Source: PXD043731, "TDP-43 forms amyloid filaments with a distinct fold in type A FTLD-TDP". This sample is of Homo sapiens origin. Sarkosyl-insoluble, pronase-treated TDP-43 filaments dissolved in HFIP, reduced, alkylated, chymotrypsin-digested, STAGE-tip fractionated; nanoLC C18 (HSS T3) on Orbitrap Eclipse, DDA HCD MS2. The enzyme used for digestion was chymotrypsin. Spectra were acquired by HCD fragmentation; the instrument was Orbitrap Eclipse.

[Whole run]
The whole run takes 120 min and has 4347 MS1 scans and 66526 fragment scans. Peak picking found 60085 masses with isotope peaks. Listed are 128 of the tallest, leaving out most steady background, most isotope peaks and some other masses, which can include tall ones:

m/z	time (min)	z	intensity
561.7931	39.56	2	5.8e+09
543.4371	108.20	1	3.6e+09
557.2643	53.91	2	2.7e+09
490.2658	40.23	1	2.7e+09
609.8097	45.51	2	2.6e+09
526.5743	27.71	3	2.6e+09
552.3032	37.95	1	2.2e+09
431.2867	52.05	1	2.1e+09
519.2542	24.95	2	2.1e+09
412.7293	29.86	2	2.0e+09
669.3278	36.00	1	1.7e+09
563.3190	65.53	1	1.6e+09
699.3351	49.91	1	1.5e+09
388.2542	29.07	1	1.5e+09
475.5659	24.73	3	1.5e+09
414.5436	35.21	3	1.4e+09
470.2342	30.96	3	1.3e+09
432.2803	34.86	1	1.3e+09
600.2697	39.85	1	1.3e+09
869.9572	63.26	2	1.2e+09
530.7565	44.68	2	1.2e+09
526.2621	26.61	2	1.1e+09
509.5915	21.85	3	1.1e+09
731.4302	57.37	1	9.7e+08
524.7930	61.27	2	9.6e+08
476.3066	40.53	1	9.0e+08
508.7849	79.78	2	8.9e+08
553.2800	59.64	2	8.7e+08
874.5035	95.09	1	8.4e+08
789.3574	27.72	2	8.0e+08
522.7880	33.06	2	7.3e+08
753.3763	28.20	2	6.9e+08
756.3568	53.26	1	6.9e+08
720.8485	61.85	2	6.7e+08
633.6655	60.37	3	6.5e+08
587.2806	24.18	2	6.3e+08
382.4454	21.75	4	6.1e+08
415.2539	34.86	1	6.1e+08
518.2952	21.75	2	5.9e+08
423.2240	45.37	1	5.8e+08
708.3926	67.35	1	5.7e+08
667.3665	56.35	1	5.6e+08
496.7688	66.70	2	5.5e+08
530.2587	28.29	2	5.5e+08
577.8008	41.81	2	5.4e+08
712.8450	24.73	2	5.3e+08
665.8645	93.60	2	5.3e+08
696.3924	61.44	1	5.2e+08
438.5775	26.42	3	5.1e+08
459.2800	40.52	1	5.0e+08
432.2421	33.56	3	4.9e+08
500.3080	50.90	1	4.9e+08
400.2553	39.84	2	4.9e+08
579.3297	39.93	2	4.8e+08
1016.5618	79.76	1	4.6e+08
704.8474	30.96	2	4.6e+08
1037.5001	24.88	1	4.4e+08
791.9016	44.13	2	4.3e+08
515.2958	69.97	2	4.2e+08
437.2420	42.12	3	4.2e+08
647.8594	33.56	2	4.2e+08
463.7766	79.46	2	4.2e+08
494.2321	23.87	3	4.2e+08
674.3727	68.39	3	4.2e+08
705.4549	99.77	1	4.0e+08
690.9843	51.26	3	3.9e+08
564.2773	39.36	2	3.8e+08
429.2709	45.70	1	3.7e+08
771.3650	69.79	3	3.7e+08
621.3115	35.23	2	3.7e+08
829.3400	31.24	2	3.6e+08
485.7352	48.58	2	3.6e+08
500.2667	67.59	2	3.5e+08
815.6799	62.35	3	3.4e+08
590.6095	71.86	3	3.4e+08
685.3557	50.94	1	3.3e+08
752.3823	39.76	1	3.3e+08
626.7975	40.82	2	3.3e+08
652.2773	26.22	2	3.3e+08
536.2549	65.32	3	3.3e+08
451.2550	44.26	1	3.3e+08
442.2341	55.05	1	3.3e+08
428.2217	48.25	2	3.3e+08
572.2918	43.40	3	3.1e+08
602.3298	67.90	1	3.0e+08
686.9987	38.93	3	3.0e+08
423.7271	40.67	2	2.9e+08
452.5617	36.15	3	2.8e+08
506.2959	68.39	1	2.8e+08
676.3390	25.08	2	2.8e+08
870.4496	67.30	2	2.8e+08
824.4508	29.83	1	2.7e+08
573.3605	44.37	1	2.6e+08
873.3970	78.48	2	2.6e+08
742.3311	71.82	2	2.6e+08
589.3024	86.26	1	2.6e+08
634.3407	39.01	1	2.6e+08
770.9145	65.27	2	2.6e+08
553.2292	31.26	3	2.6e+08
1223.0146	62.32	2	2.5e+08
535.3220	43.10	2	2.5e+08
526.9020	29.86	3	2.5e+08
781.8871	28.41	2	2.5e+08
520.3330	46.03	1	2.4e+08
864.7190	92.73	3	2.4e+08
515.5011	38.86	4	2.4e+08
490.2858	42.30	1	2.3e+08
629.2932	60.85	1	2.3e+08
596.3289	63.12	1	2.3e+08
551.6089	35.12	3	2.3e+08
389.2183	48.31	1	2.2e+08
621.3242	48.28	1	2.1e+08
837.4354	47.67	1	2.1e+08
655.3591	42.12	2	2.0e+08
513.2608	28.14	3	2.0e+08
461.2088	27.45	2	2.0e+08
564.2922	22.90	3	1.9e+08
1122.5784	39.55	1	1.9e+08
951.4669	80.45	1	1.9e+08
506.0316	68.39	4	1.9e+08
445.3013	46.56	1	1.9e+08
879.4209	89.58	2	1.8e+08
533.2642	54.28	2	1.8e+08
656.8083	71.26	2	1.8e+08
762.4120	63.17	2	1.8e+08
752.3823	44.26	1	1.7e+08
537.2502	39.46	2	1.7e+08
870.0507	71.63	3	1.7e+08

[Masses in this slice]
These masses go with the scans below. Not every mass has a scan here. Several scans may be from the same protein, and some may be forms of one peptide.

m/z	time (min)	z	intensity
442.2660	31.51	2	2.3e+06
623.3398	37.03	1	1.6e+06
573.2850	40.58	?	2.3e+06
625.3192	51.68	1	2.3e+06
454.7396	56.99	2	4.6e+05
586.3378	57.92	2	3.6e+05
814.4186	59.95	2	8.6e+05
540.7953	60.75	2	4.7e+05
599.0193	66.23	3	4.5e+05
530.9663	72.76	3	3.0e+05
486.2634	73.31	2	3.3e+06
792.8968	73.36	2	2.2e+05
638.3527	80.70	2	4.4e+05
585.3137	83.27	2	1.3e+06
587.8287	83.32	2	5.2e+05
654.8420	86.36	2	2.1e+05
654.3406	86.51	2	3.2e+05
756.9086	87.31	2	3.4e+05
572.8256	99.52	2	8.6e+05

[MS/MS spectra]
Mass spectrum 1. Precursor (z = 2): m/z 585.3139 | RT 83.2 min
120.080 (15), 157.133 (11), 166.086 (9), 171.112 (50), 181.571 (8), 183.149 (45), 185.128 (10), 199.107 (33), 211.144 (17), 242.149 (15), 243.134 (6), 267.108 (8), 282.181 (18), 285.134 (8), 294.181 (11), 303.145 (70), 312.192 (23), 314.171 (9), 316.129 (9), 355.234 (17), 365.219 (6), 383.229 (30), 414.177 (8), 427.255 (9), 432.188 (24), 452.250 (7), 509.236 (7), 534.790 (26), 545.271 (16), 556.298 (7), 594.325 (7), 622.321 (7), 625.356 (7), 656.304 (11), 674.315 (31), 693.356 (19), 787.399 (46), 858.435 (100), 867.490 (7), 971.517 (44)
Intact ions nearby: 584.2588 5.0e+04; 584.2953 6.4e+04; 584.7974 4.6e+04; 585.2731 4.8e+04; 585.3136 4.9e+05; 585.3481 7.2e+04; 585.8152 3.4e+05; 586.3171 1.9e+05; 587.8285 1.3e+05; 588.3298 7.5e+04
What each peak is:
858.435,y7
303.145,y2
171.112,a2
787.399,y6
183.149,internal-PI-CO
971.517,y8
199.107,b2
674.315,y5
383.229,b4
534.790,y9²⁺
432.188,y3
312.192,b3
282.181,internal-PIA
211.144,internal-PI
355.234,a4
545.271,y4
120.080,imm F
656.304,y5-H2O
157.133,internal-IA-CO
294.181,b3-H2O
185.128,internal-IA
427.255,internal-IAIE
314.171,internal-AIE
166.086,y1
414.177,y3-H2O
285.134,y2-H2O
267.108,internal-EH
867.490,b8
625.356,b6
509.236,internal-EIEH
365.219,b4-H2O
243.134,internal-IE
Candidates:
#1 TPIAIEIEHF: 0.99
From: Sodium/potassium-transporting ATPase subunit alpha-3 (ATP1A3, P13637) (or a close relative)

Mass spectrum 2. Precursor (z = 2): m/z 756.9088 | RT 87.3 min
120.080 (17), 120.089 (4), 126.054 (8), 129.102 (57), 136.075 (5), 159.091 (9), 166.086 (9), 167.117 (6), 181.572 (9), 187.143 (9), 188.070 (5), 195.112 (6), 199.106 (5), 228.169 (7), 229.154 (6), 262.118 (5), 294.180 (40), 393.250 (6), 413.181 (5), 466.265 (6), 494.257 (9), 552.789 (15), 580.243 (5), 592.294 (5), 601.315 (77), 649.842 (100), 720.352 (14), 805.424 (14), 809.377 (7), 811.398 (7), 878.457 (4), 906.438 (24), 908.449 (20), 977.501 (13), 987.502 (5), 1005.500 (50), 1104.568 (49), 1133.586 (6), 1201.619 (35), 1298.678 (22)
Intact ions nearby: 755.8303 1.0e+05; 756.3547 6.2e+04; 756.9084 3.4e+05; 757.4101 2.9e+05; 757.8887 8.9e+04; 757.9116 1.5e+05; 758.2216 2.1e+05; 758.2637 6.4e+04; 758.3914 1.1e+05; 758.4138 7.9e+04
What each peak is:
649.842,y11²⁺
601.315,y10²⁺
1104.568,y9
294.180,y2
1201.619,y10
1298.678,y11
120.080,imm F
552.789,y9²⁺
805.424,y6
494.257,internal-PPPTT
159.091,imm W
166.086,y1
187.143,a2
228.169,internal-VK
195.112,internal-PP
393.250,y3
167.117,internal-PP-CO
413.181,internal-PEW
199.106,internal-TP
Candidates:
#1 LTPPPTTPEWVKF: 0.99
From: Sodium/potassium-transporting ATPase subunit alpha-3 (ATP1A3, P13637) (or a close relative)

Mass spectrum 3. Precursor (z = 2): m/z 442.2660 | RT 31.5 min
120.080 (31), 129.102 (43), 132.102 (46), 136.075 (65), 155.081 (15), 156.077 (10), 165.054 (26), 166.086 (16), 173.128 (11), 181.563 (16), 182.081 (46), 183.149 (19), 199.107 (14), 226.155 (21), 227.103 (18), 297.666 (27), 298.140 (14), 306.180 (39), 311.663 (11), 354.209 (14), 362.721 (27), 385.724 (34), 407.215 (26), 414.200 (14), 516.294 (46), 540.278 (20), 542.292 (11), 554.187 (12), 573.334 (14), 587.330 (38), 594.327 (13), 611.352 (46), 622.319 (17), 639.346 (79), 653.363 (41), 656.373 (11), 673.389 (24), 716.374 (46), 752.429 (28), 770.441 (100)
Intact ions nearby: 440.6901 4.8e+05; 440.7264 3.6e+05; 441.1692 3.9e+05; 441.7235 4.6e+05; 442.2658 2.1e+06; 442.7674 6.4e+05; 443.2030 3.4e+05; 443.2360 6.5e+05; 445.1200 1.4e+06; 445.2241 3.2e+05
What each peak is:
770.441,y7
639.346,internal-PKEQGV
132.102,y1
653.363,b6
385.724,y7²⁺
752.429,b7
673.389,y6
540.278,internal-PKEQG
183.149,a2
414.200,internal-EQGV
Candidates:
#1 IPKEQGVL: 0.95
From: ADP/ATP translocase 2 (SLC25A5, P05141) (or a close relative)

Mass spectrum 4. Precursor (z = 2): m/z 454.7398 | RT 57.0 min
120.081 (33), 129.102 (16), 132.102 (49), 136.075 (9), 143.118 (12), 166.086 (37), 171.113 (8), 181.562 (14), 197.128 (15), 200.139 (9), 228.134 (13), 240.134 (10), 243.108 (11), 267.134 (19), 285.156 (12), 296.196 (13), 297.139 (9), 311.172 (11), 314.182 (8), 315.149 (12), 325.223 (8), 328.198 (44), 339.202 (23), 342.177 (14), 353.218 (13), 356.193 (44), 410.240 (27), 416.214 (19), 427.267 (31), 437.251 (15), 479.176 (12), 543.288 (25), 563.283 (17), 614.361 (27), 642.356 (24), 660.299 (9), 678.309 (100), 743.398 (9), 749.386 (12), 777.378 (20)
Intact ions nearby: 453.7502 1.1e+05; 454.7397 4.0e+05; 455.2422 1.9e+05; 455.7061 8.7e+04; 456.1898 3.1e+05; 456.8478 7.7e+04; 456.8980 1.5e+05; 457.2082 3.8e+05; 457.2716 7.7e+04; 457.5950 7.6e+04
What each peak is:
678.309,b6
132.102,y1
120.081,imm F
777.378,b7
416.214,b4
563.283,b5
749.386,a7
479.176,internal-TDFD
200.139,b2
660.299,b6-H2O
Candidates:
#1 KATDFDVL: 0.99
From: Phosphatidylinositol-3-phosphatase SAC1 (SACM1L, Q9NTJ5)

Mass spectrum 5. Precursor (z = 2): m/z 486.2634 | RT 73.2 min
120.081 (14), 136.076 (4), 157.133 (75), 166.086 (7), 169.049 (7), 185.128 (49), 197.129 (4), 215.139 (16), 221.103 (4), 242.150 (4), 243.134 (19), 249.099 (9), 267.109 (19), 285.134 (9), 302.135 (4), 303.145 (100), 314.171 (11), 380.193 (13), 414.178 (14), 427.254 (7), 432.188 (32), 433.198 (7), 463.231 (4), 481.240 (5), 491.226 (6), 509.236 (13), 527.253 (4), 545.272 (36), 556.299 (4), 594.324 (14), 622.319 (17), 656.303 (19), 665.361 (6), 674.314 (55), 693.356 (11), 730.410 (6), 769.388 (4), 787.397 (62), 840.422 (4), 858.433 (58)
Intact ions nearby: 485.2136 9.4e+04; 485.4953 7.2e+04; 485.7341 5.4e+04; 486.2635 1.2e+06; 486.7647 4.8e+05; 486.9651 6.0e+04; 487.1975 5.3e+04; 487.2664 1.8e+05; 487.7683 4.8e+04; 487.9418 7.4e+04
Against scan 1, the neutral mass is about 198.10 Da lighter. Recurring here: scan 1's y1, y2, y3, y4, y5, y6 and y7. Moved by the same mass: scan 1's b4 to 185.128 (b2 here), b6 to 427.254 (b4 here).
What each peak is:
303.145,y2
157.133,a2
787.397,y6
858.433,y7
674.314,y5
185.128,b2
545.272,y4
432.188,y3
656.303,y5-H2O
267.109,internal-EH
243.134,internal-IE
215.139,internal-IE-CO
414.178,y3-H2O
120.081,imm F
380.193,internal-IEH
509.236,internal-EIEH
314.171,internal-AIE
249.099,internal-EH-H2O
285.134,y2-H2O
166.086,y1
427.254,b4
840.422,y7-H2O
769.388,y6-H2O
Candidates:
#1 IAIEIEHF: 0.99
From: Sodium/potassium-transporting ATPase subunit alpha-3 (ATP1A3, P13637) (or a close relative)

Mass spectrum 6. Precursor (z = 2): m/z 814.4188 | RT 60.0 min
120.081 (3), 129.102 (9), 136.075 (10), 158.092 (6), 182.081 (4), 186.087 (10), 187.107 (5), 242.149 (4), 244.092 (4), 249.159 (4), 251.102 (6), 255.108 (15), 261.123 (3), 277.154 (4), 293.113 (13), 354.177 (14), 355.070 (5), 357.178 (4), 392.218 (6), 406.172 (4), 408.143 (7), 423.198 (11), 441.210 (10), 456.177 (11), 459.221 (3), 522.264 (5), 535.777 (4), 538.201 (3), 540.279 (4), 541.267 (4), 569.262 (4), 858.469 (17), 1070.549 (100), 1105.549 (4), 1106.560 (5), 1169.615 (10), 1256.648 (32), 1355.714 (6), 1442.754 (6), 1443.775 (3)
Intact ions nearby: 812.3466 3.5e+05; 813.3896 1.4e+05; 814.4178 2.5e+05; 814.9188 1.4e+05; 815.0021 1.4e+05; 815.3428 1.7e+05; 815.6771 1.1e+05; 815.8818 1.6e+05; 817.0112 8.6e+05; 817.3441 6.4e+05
What each peak is:
1070.549,y10
1256.648,y12
858.469,y8
255.108,b3-H2O
354.177,b4-H2O
441.210,b5-H2O
186.087,b2
1169.615,y11
1355.714,y13
1442.754,y14
158.092,a2
187.107,internal-SV
540.279,b6-H2O
535.777,y10²⁺
541.267,b6-NH3
459.221,b5
Candidates:
#1 NASVSVPDSSGPERIL: 0.90
From: Heterogeneous nuclear ribonucleoprotein K (HNRNPK, P61978)

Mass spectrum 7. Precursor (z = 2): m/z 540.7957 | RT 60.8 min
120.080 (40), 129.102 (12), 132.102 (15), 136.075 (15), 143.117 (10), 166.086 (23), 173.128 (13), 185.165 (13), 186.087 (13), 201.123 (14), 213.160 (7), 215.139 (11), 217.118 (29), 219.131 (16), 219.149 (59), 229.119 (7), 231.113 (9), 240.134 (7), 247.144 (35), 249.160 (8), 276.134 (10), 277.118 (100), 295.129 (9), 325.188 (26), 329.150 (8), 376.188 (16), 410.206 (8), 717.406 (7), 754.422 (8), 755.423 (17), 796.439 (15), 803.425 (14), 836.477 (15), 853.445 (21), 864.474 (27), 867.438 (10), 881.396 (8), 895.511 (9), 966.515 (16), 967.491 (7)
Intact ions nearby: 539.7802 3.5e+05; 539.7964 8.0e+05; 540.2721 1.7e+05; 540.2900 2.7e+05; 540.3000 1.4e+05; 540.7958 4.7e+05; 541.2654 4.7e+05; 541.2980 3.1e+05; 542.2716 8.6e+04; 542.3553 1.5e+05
What each peak is:
120.080,imm F
217.118,y2
864.474,b7
796.439,y6
836.477,a7
136.075,imm Y
186.087,b2
895.511,y7
717.406,b6
Candidates:
#1 ANVIRYFPT: 0.99
From: ADP/ATP translocase 2 (SLC25A5, P05141) (or a close relative)

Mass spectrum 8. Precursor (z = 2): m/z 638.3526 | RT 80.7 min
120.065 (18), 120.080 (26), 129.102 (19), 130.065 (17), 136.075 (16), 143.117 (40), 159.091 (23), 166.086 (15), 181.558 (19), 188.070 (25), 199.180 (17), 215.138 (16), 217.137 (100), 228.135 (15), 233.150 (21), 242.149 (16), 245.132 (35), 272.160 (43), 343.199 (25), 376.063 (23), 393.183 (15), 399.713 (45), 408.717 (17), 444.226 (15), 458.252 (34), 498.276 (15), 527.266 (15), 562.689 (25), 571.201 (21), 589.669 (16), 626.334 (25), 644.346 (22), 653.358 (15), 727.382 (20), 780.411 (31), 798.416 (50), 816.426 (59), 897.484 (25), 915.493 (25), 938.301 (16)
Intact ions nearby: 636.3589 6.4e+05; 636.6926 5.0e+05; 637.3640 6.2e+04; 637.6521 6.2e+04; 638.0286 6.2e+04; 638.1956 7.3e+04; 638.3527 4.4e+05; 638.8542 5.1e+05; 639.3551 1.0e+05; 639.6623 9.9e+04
What each peak is:
217.137,a2
816.426,b8
798.416,b8-H2O
272.160,y3-H2O
245.132,b2
915.493,b9
897.484,b9-H2O
343.199,y4-H2O
626.334,b6-H2O
644.346,b6
233.150,y2
727.382,b7-H2O
120.065,y1
215.138,y2-H2O
242.149,internal-AVA
444.226,b4
527.266,b5-H2O
228.135,internal-VAG
Candidates:
#1 MIAQTVTAVAGLT: 0.99
From: ADP/ATP translocase 2 (SLC25A5, P05141)

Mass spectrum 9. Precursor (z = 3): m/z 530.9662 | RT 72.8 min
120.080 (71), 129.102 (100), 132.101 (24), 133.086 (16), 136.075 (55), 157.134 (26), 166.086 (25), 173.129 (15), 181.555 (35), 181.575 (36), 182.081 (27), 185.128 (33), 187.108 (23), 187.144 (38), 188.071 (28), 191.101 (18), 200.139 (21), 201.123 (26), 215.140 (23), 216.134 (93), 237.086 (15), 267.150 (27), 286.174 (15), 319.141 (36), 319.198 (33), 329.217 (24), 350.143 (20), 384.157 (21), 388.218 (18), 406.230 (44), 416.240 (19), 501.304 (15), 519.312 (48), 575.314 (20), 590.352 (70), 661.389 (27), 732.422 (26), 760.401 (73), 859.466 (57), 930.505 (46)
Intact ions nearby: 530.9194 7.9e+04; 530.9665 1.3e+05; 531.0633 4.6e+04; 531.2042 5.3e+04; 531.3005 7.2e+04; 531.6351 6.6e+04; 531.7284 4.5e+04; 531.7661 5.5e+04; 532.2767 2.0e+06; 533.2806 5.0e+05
What each peak is:
216.134,internal-SK
760.401,b8
120.080,imm F
590.352,y6
859.466,b9
519.312,y5
930.505,b10
406.230,y4
319.198,y3
185.128,internal-LA
661.389,y7
157.134,internal-LA-CO
201.123,internal-IS
732.422,y8
329.217,internal-ISK
200.139,b2
575.314,b5
388.218,y4-H2O
191.101,y2
501.304,y5-H2O
173.129,internal-IS-CO
Candidates:
#1 AKDFLAGGVAAAISKTA: 0.99
From: ADP/ATP translocase 2 (SLC25A5, P05141)

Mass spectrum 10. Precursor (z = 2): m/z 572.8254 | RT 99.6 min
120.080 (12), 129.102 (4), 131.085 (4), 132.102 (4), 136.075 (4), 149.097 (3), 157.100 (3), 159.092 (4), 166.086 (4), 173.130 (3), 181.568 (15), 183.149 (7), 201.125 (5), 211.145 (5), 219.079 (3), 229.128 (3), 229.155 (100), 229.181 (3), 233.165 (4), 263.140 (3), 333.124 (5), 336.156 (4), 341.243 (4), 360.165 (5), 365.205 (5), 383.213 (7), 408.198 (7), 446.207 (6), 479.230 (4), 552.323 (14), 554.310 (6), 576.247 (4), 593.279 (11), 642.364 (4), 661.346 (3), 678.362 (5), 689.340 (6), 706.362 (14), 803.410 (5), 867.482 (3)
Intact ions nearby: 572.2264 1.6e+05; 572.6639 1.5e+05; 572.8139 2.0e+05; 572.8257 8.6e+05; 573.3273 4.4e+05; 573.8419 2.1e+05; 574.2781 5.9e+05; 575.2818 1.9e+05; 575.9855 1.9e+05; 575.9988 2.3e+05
What each peak is:
229.155,y2
706.362,b6
120.080,imm F
593.279,b5
408.198,b3
446.207,internal-IM[+15.9949]AN
689.340,b6-NH3
803.410,b7
333.124,internal-M[+15.9949]AN
211.145,y2-H2O
678.362,a6
233.165,a2
576.247,b5-NH3
642.364,b6-CH4SO
132.102,y1
479.230,b4
867.482,y8-NH3
219.079,internal-M[+15.9949]A
Candidates:
#1 FIM[+15.9949]ANIPLPL: 0.99
From: Sodium/potassium-transporting ATPase subunit alpha-3 (ATP1A3, P13637)

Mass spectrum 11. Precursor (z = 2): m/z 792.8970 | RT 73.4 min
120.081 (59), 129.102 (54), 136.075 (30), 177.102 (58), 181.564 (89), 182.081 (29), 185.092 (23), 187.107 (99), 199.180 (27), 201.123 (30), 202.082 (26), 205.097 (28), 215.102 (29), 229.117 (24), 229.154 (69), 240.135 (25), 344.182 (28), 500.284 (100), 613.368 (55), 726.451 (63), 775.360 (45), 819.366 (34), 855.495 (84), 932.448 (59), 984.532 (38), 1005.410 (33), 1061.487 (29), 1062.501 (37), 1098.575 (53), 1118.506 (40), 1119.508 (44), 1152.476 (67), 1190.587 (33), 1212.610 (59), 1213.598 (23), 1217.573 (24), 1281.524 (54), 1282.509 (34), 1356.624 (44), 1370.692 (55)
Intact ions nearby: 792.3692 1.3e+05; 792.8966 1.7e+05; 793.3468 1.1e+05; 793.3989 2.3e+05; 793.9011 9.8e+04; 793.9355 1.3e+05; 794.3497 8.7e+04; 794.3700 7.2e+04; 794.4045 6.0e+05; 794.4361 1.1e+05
What each peak is:
500.284,y4
187.107,a2
855.495,y7
229.154,y2
726.451,y6
1212.610,y10
613.368,y5
1370.692,y12
1098.575,y9
1356.624,b12
984.532,y8
215.102,b2
344.182,y3
Candidates:
#1 DVGTNNEELLRDPL: 0.99
From: NADP-dependent malic enzyme, mitochondrial (ME3, Q16798)

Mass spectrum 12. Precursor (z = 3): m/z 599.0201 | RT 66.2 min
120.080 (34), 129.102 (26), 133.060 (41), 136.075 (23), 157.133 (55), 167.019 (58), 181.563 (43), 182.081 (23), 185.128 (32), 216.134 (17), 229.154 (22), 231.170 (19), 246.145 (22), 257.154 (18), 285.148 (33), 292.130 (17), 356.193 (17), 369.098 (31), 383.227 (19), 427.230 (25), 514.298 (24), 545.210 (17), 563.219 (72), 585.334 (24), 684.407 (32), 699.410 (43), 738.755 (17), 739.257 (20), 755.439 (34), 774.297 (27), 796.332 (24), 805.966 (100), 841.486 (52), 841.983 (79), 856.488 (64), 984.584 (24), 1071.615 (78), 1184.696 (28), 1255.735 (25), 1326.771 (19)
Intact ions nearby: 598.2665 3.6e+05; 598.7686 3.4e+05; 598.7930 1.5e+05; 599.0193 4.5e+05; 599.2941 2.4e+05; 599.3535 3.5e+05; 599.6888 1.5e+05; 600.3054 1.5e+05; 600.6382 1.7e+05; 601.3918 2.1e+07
What each peak is:
805.966,y17²⁺
841.983,y18²⁺ iso1
1071.615,y10
856.488,y8
157.133,a2
841.486,y18²⁺
699.410,y14²⁺
755.439,y7
185.128,b2
684.407,y6
1184.696,y11
1255.735,y12
514.298,y4
984.584,y9
585.334,y5
1326.771,y13
216.134,internal-SK
Candidates:
#1 LAGGVAAAISKTAVAPIER: 0.99
From: ADP/ATP translocase 2 (SLC25A5, P05141)

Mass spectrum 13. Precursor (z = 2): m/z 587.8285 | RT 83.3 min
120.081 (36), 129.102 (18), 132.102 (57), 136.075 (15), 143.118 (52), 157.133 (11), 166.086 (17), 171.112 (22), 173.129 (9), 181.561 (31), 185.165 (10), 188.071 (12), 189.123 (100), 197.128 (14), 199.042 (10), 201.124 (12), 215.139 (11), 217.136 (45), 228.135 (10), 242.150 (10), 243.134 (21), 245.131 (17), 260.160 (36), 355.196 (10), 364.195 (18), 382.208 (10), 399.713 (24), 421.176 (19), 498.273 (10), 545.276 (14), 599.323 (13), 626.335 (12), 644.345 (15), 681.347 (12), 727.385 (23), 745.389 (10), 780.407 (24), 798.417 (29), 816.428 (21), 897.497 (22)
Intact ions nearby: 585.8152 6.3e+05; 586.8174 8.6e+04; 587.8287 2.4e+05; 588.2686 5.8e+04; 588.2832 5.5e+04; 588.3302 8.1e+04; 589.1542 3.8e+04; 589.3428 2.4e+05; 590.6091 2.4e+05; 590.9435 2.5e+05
Relative to scan 8, the neutral mass is about 101.05 Da lighter. Recurring here: scan 8's b2, b6 and b8. Moved by the same mass: that scan's y2 to 132.102 (y1 here).
What each peak is:
189.123,y2
132.102,y1
217.136,a2
260.160,y3
798.417,b8-H2O
727.385,b7-H2O
171.112,y2-H2O
816.428,b8
245.131,b2
644.345,b6
545.276,b5
201.124,internal-TV
626.335,b6-H2O
228.135,internal-VAG
242.150,y3-H2O
745.389,b7
173.129,internal-TV-CO
Candidates:
#1 MIAQTVTAVAGL: 0.99
From: ADP/ATP translocase 2 (SLC25A5, P05141)

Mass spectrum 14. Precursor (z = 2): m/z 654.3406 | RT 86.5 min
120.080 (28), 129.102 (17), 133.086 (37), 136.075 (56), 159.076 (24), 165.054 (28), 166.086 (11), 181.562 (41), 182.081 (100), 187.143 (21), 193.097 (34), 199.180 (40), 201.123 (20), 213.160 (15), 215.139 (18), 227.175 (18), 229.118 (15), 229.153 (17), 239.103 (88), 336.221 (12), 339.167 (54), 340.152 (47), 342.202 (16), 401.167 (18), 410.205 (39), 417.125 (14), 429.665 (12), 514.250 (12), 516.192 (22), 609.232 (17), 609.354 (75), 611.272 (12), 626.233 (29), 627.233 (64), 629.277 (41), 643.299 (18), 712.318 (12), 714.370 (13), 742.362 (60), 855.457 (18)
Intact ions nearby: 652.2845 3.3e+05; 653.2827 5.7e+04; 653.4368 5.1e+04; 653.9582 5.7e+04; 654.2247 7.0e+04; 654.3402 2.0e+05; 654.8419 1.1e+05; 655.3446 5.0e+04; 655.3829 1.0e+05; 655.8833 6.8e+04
What each peak is:
182.081,y1
239.103,y2
742.362,b7
136.075,imm Y
340.152,y3
199.180,a2
643.299,b6
227.175,b2
401.167,internal-LDGD
342.202,b3
417.125,internal-DGDE
714.370,a7
514.250,b5
Candidates:
#1 LLDGDEVIITGY: 0.99
From: Fumarylacetoacetase (FAH, P16930)

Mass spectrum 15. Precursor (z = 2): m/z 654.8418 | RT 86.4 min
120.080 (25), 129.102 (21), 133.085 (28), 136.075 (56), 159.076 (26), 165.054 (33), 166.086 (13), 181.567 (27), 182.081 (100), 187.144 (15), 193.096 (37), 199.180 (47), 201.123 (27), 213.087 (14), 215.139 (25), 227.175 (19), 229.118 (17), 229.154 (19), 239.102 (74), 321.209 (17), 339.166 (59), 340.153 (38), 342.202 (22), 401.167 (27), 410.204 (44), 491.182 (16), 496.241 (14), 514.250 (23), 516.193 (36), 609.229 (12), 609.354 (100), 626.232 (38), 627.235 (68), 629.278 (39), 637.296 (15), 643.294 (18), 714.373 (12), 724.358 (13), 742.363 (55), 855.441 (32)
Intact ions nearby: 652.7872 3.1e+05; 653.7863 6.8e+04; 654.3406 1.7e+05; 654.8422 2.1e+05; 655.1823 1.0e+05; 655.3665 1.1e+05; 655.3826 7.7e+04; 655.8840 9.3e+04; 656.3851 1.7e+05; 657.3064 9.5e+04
What each peak is:
182.081,y1
239.102,y2
136.075,imm Y
742.363,b7
199.180,a2
340.153,y3
855.441,b8
401.167,internal-LDGD
514.250,b5
342.202,b3
227.175,b2
643.294,b6
496.241,b5-H2O
Candidates:
#1 LLDGDEVIITGY with an M+1 precursor: 0.99
From: Fumarylacetoacetase (FAH, P16930)

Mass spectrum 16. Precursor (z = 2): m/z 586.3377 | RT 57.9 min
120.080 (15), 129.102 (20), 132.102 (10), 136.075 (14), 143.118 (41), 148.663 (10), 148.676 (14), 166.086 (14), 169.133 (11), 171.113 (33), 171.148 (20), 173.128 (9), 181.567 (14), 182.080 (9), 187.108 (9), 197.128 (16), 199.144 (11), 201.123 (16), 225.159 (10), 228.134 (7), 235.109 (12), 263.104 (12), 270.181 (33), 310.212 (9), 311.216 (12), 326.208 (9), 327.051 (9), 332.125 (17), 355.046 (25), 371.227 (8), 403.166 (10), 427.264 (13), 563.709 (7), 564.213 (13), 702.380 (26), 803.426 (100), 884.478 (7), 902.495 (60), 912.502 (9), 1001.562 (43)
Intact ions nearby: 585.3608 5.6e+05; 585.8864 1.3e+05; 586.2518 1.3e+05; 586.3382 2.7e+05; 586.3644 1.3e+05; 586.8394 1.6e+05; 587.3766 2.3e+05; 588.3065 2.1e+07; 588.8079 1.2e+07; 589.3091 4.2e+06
What each peak is:
803.426,y7
902.495,y8
1001.562,y9
143.118,a2
171.113,b2
270.181,b3
702.380,y6
171.148,internal-VV-CO
201.123,internal-VT
199.144,internal-VV
132.102,y1
173.128,internal-VT-CO
884.478,y8-H2O
Candidates:
#1 AVVVTDGERIL: 0.99
From: NADP-dependent malic enzyme, mitochondrial (ME3, Q16798) (or a close relative)

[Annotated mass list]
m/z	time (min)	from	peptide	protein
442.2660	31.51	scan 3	IPKEQGVL	SLC25A5 (or a close relative)
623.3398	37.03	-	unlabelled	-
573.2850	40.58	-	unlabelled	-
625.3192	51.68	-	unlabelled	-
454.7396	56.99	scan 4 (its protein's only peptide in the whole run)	KATDFDVL	SACM1L (rests on one peptide)
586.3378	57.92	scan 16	AVVVTDGERIL	ME3 (or a close relative)
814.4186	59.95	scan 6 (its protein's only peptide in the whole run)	NASVSVPDSSGPERIL	HNRNPK (rests on one peptide)
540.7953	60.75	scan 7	ANVIRYFPT	SLC25A5 (or a close relative)
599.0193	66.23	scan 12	LAGGVAAAISKTAVAPIER	SLC25A5
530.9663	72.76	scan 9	AKDFLAGGVAAAISKTA	SLC25A5
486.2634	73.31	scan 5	IAIEIEHF	ATP1A3 (or a close relative)
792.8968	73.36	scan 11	DVGTNNEELLRDPL	ME3
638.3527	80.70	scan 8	MIAQTVTAVAGLT	SLC25A5
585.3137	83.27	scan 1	TPIAIEIEHF	ATP1A3 (or a close relative)
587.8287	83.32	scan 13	MIAQTVTAVAGL	SLC25A5
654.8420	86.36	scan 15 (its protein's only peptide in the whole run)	LLDGDEVIITGY with an M+1 precursor	FAH (rests on one peptide)
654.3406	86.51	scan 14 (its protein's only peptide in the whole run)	LLDGDEVIITGY	FAH (rests on one peptide)
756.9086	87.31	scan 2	LTPPPTTPEWVKF	ATP1A3 (or a close relative)
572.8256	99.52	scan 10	FIM[+15.9949]ANIPLPL	ATP1A3

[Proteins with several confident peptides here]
- Scans 1, 2, 5 and 10: 4 peptides of Sodium/potassium-transporting ATPase subunit alpha-3 (ATP1A3, P13637). These scans cover residues 70-82, 272-281 and 783-792 of its 1013 residues. 3 of the peptides could also come from a close relative.
- Scans 3, 7, 8, 9, 12 and 13: 6 peptides of ADP/ATP translocase 2 (SLC25A5, P05141). These scans cover residues 9-31, 61-68, 76-84 and 215-227 of its 298 residues. 2 of the peptides could also come from a close relative.
- Scans 11 and 16: 2 peptides of NADP-dependent malic enzyme, mitochondrial (ME3, Q16798). These scans cover residues 182-192 and 229-242 of its 604 residues. 1 of the peptides could also come from a close relative.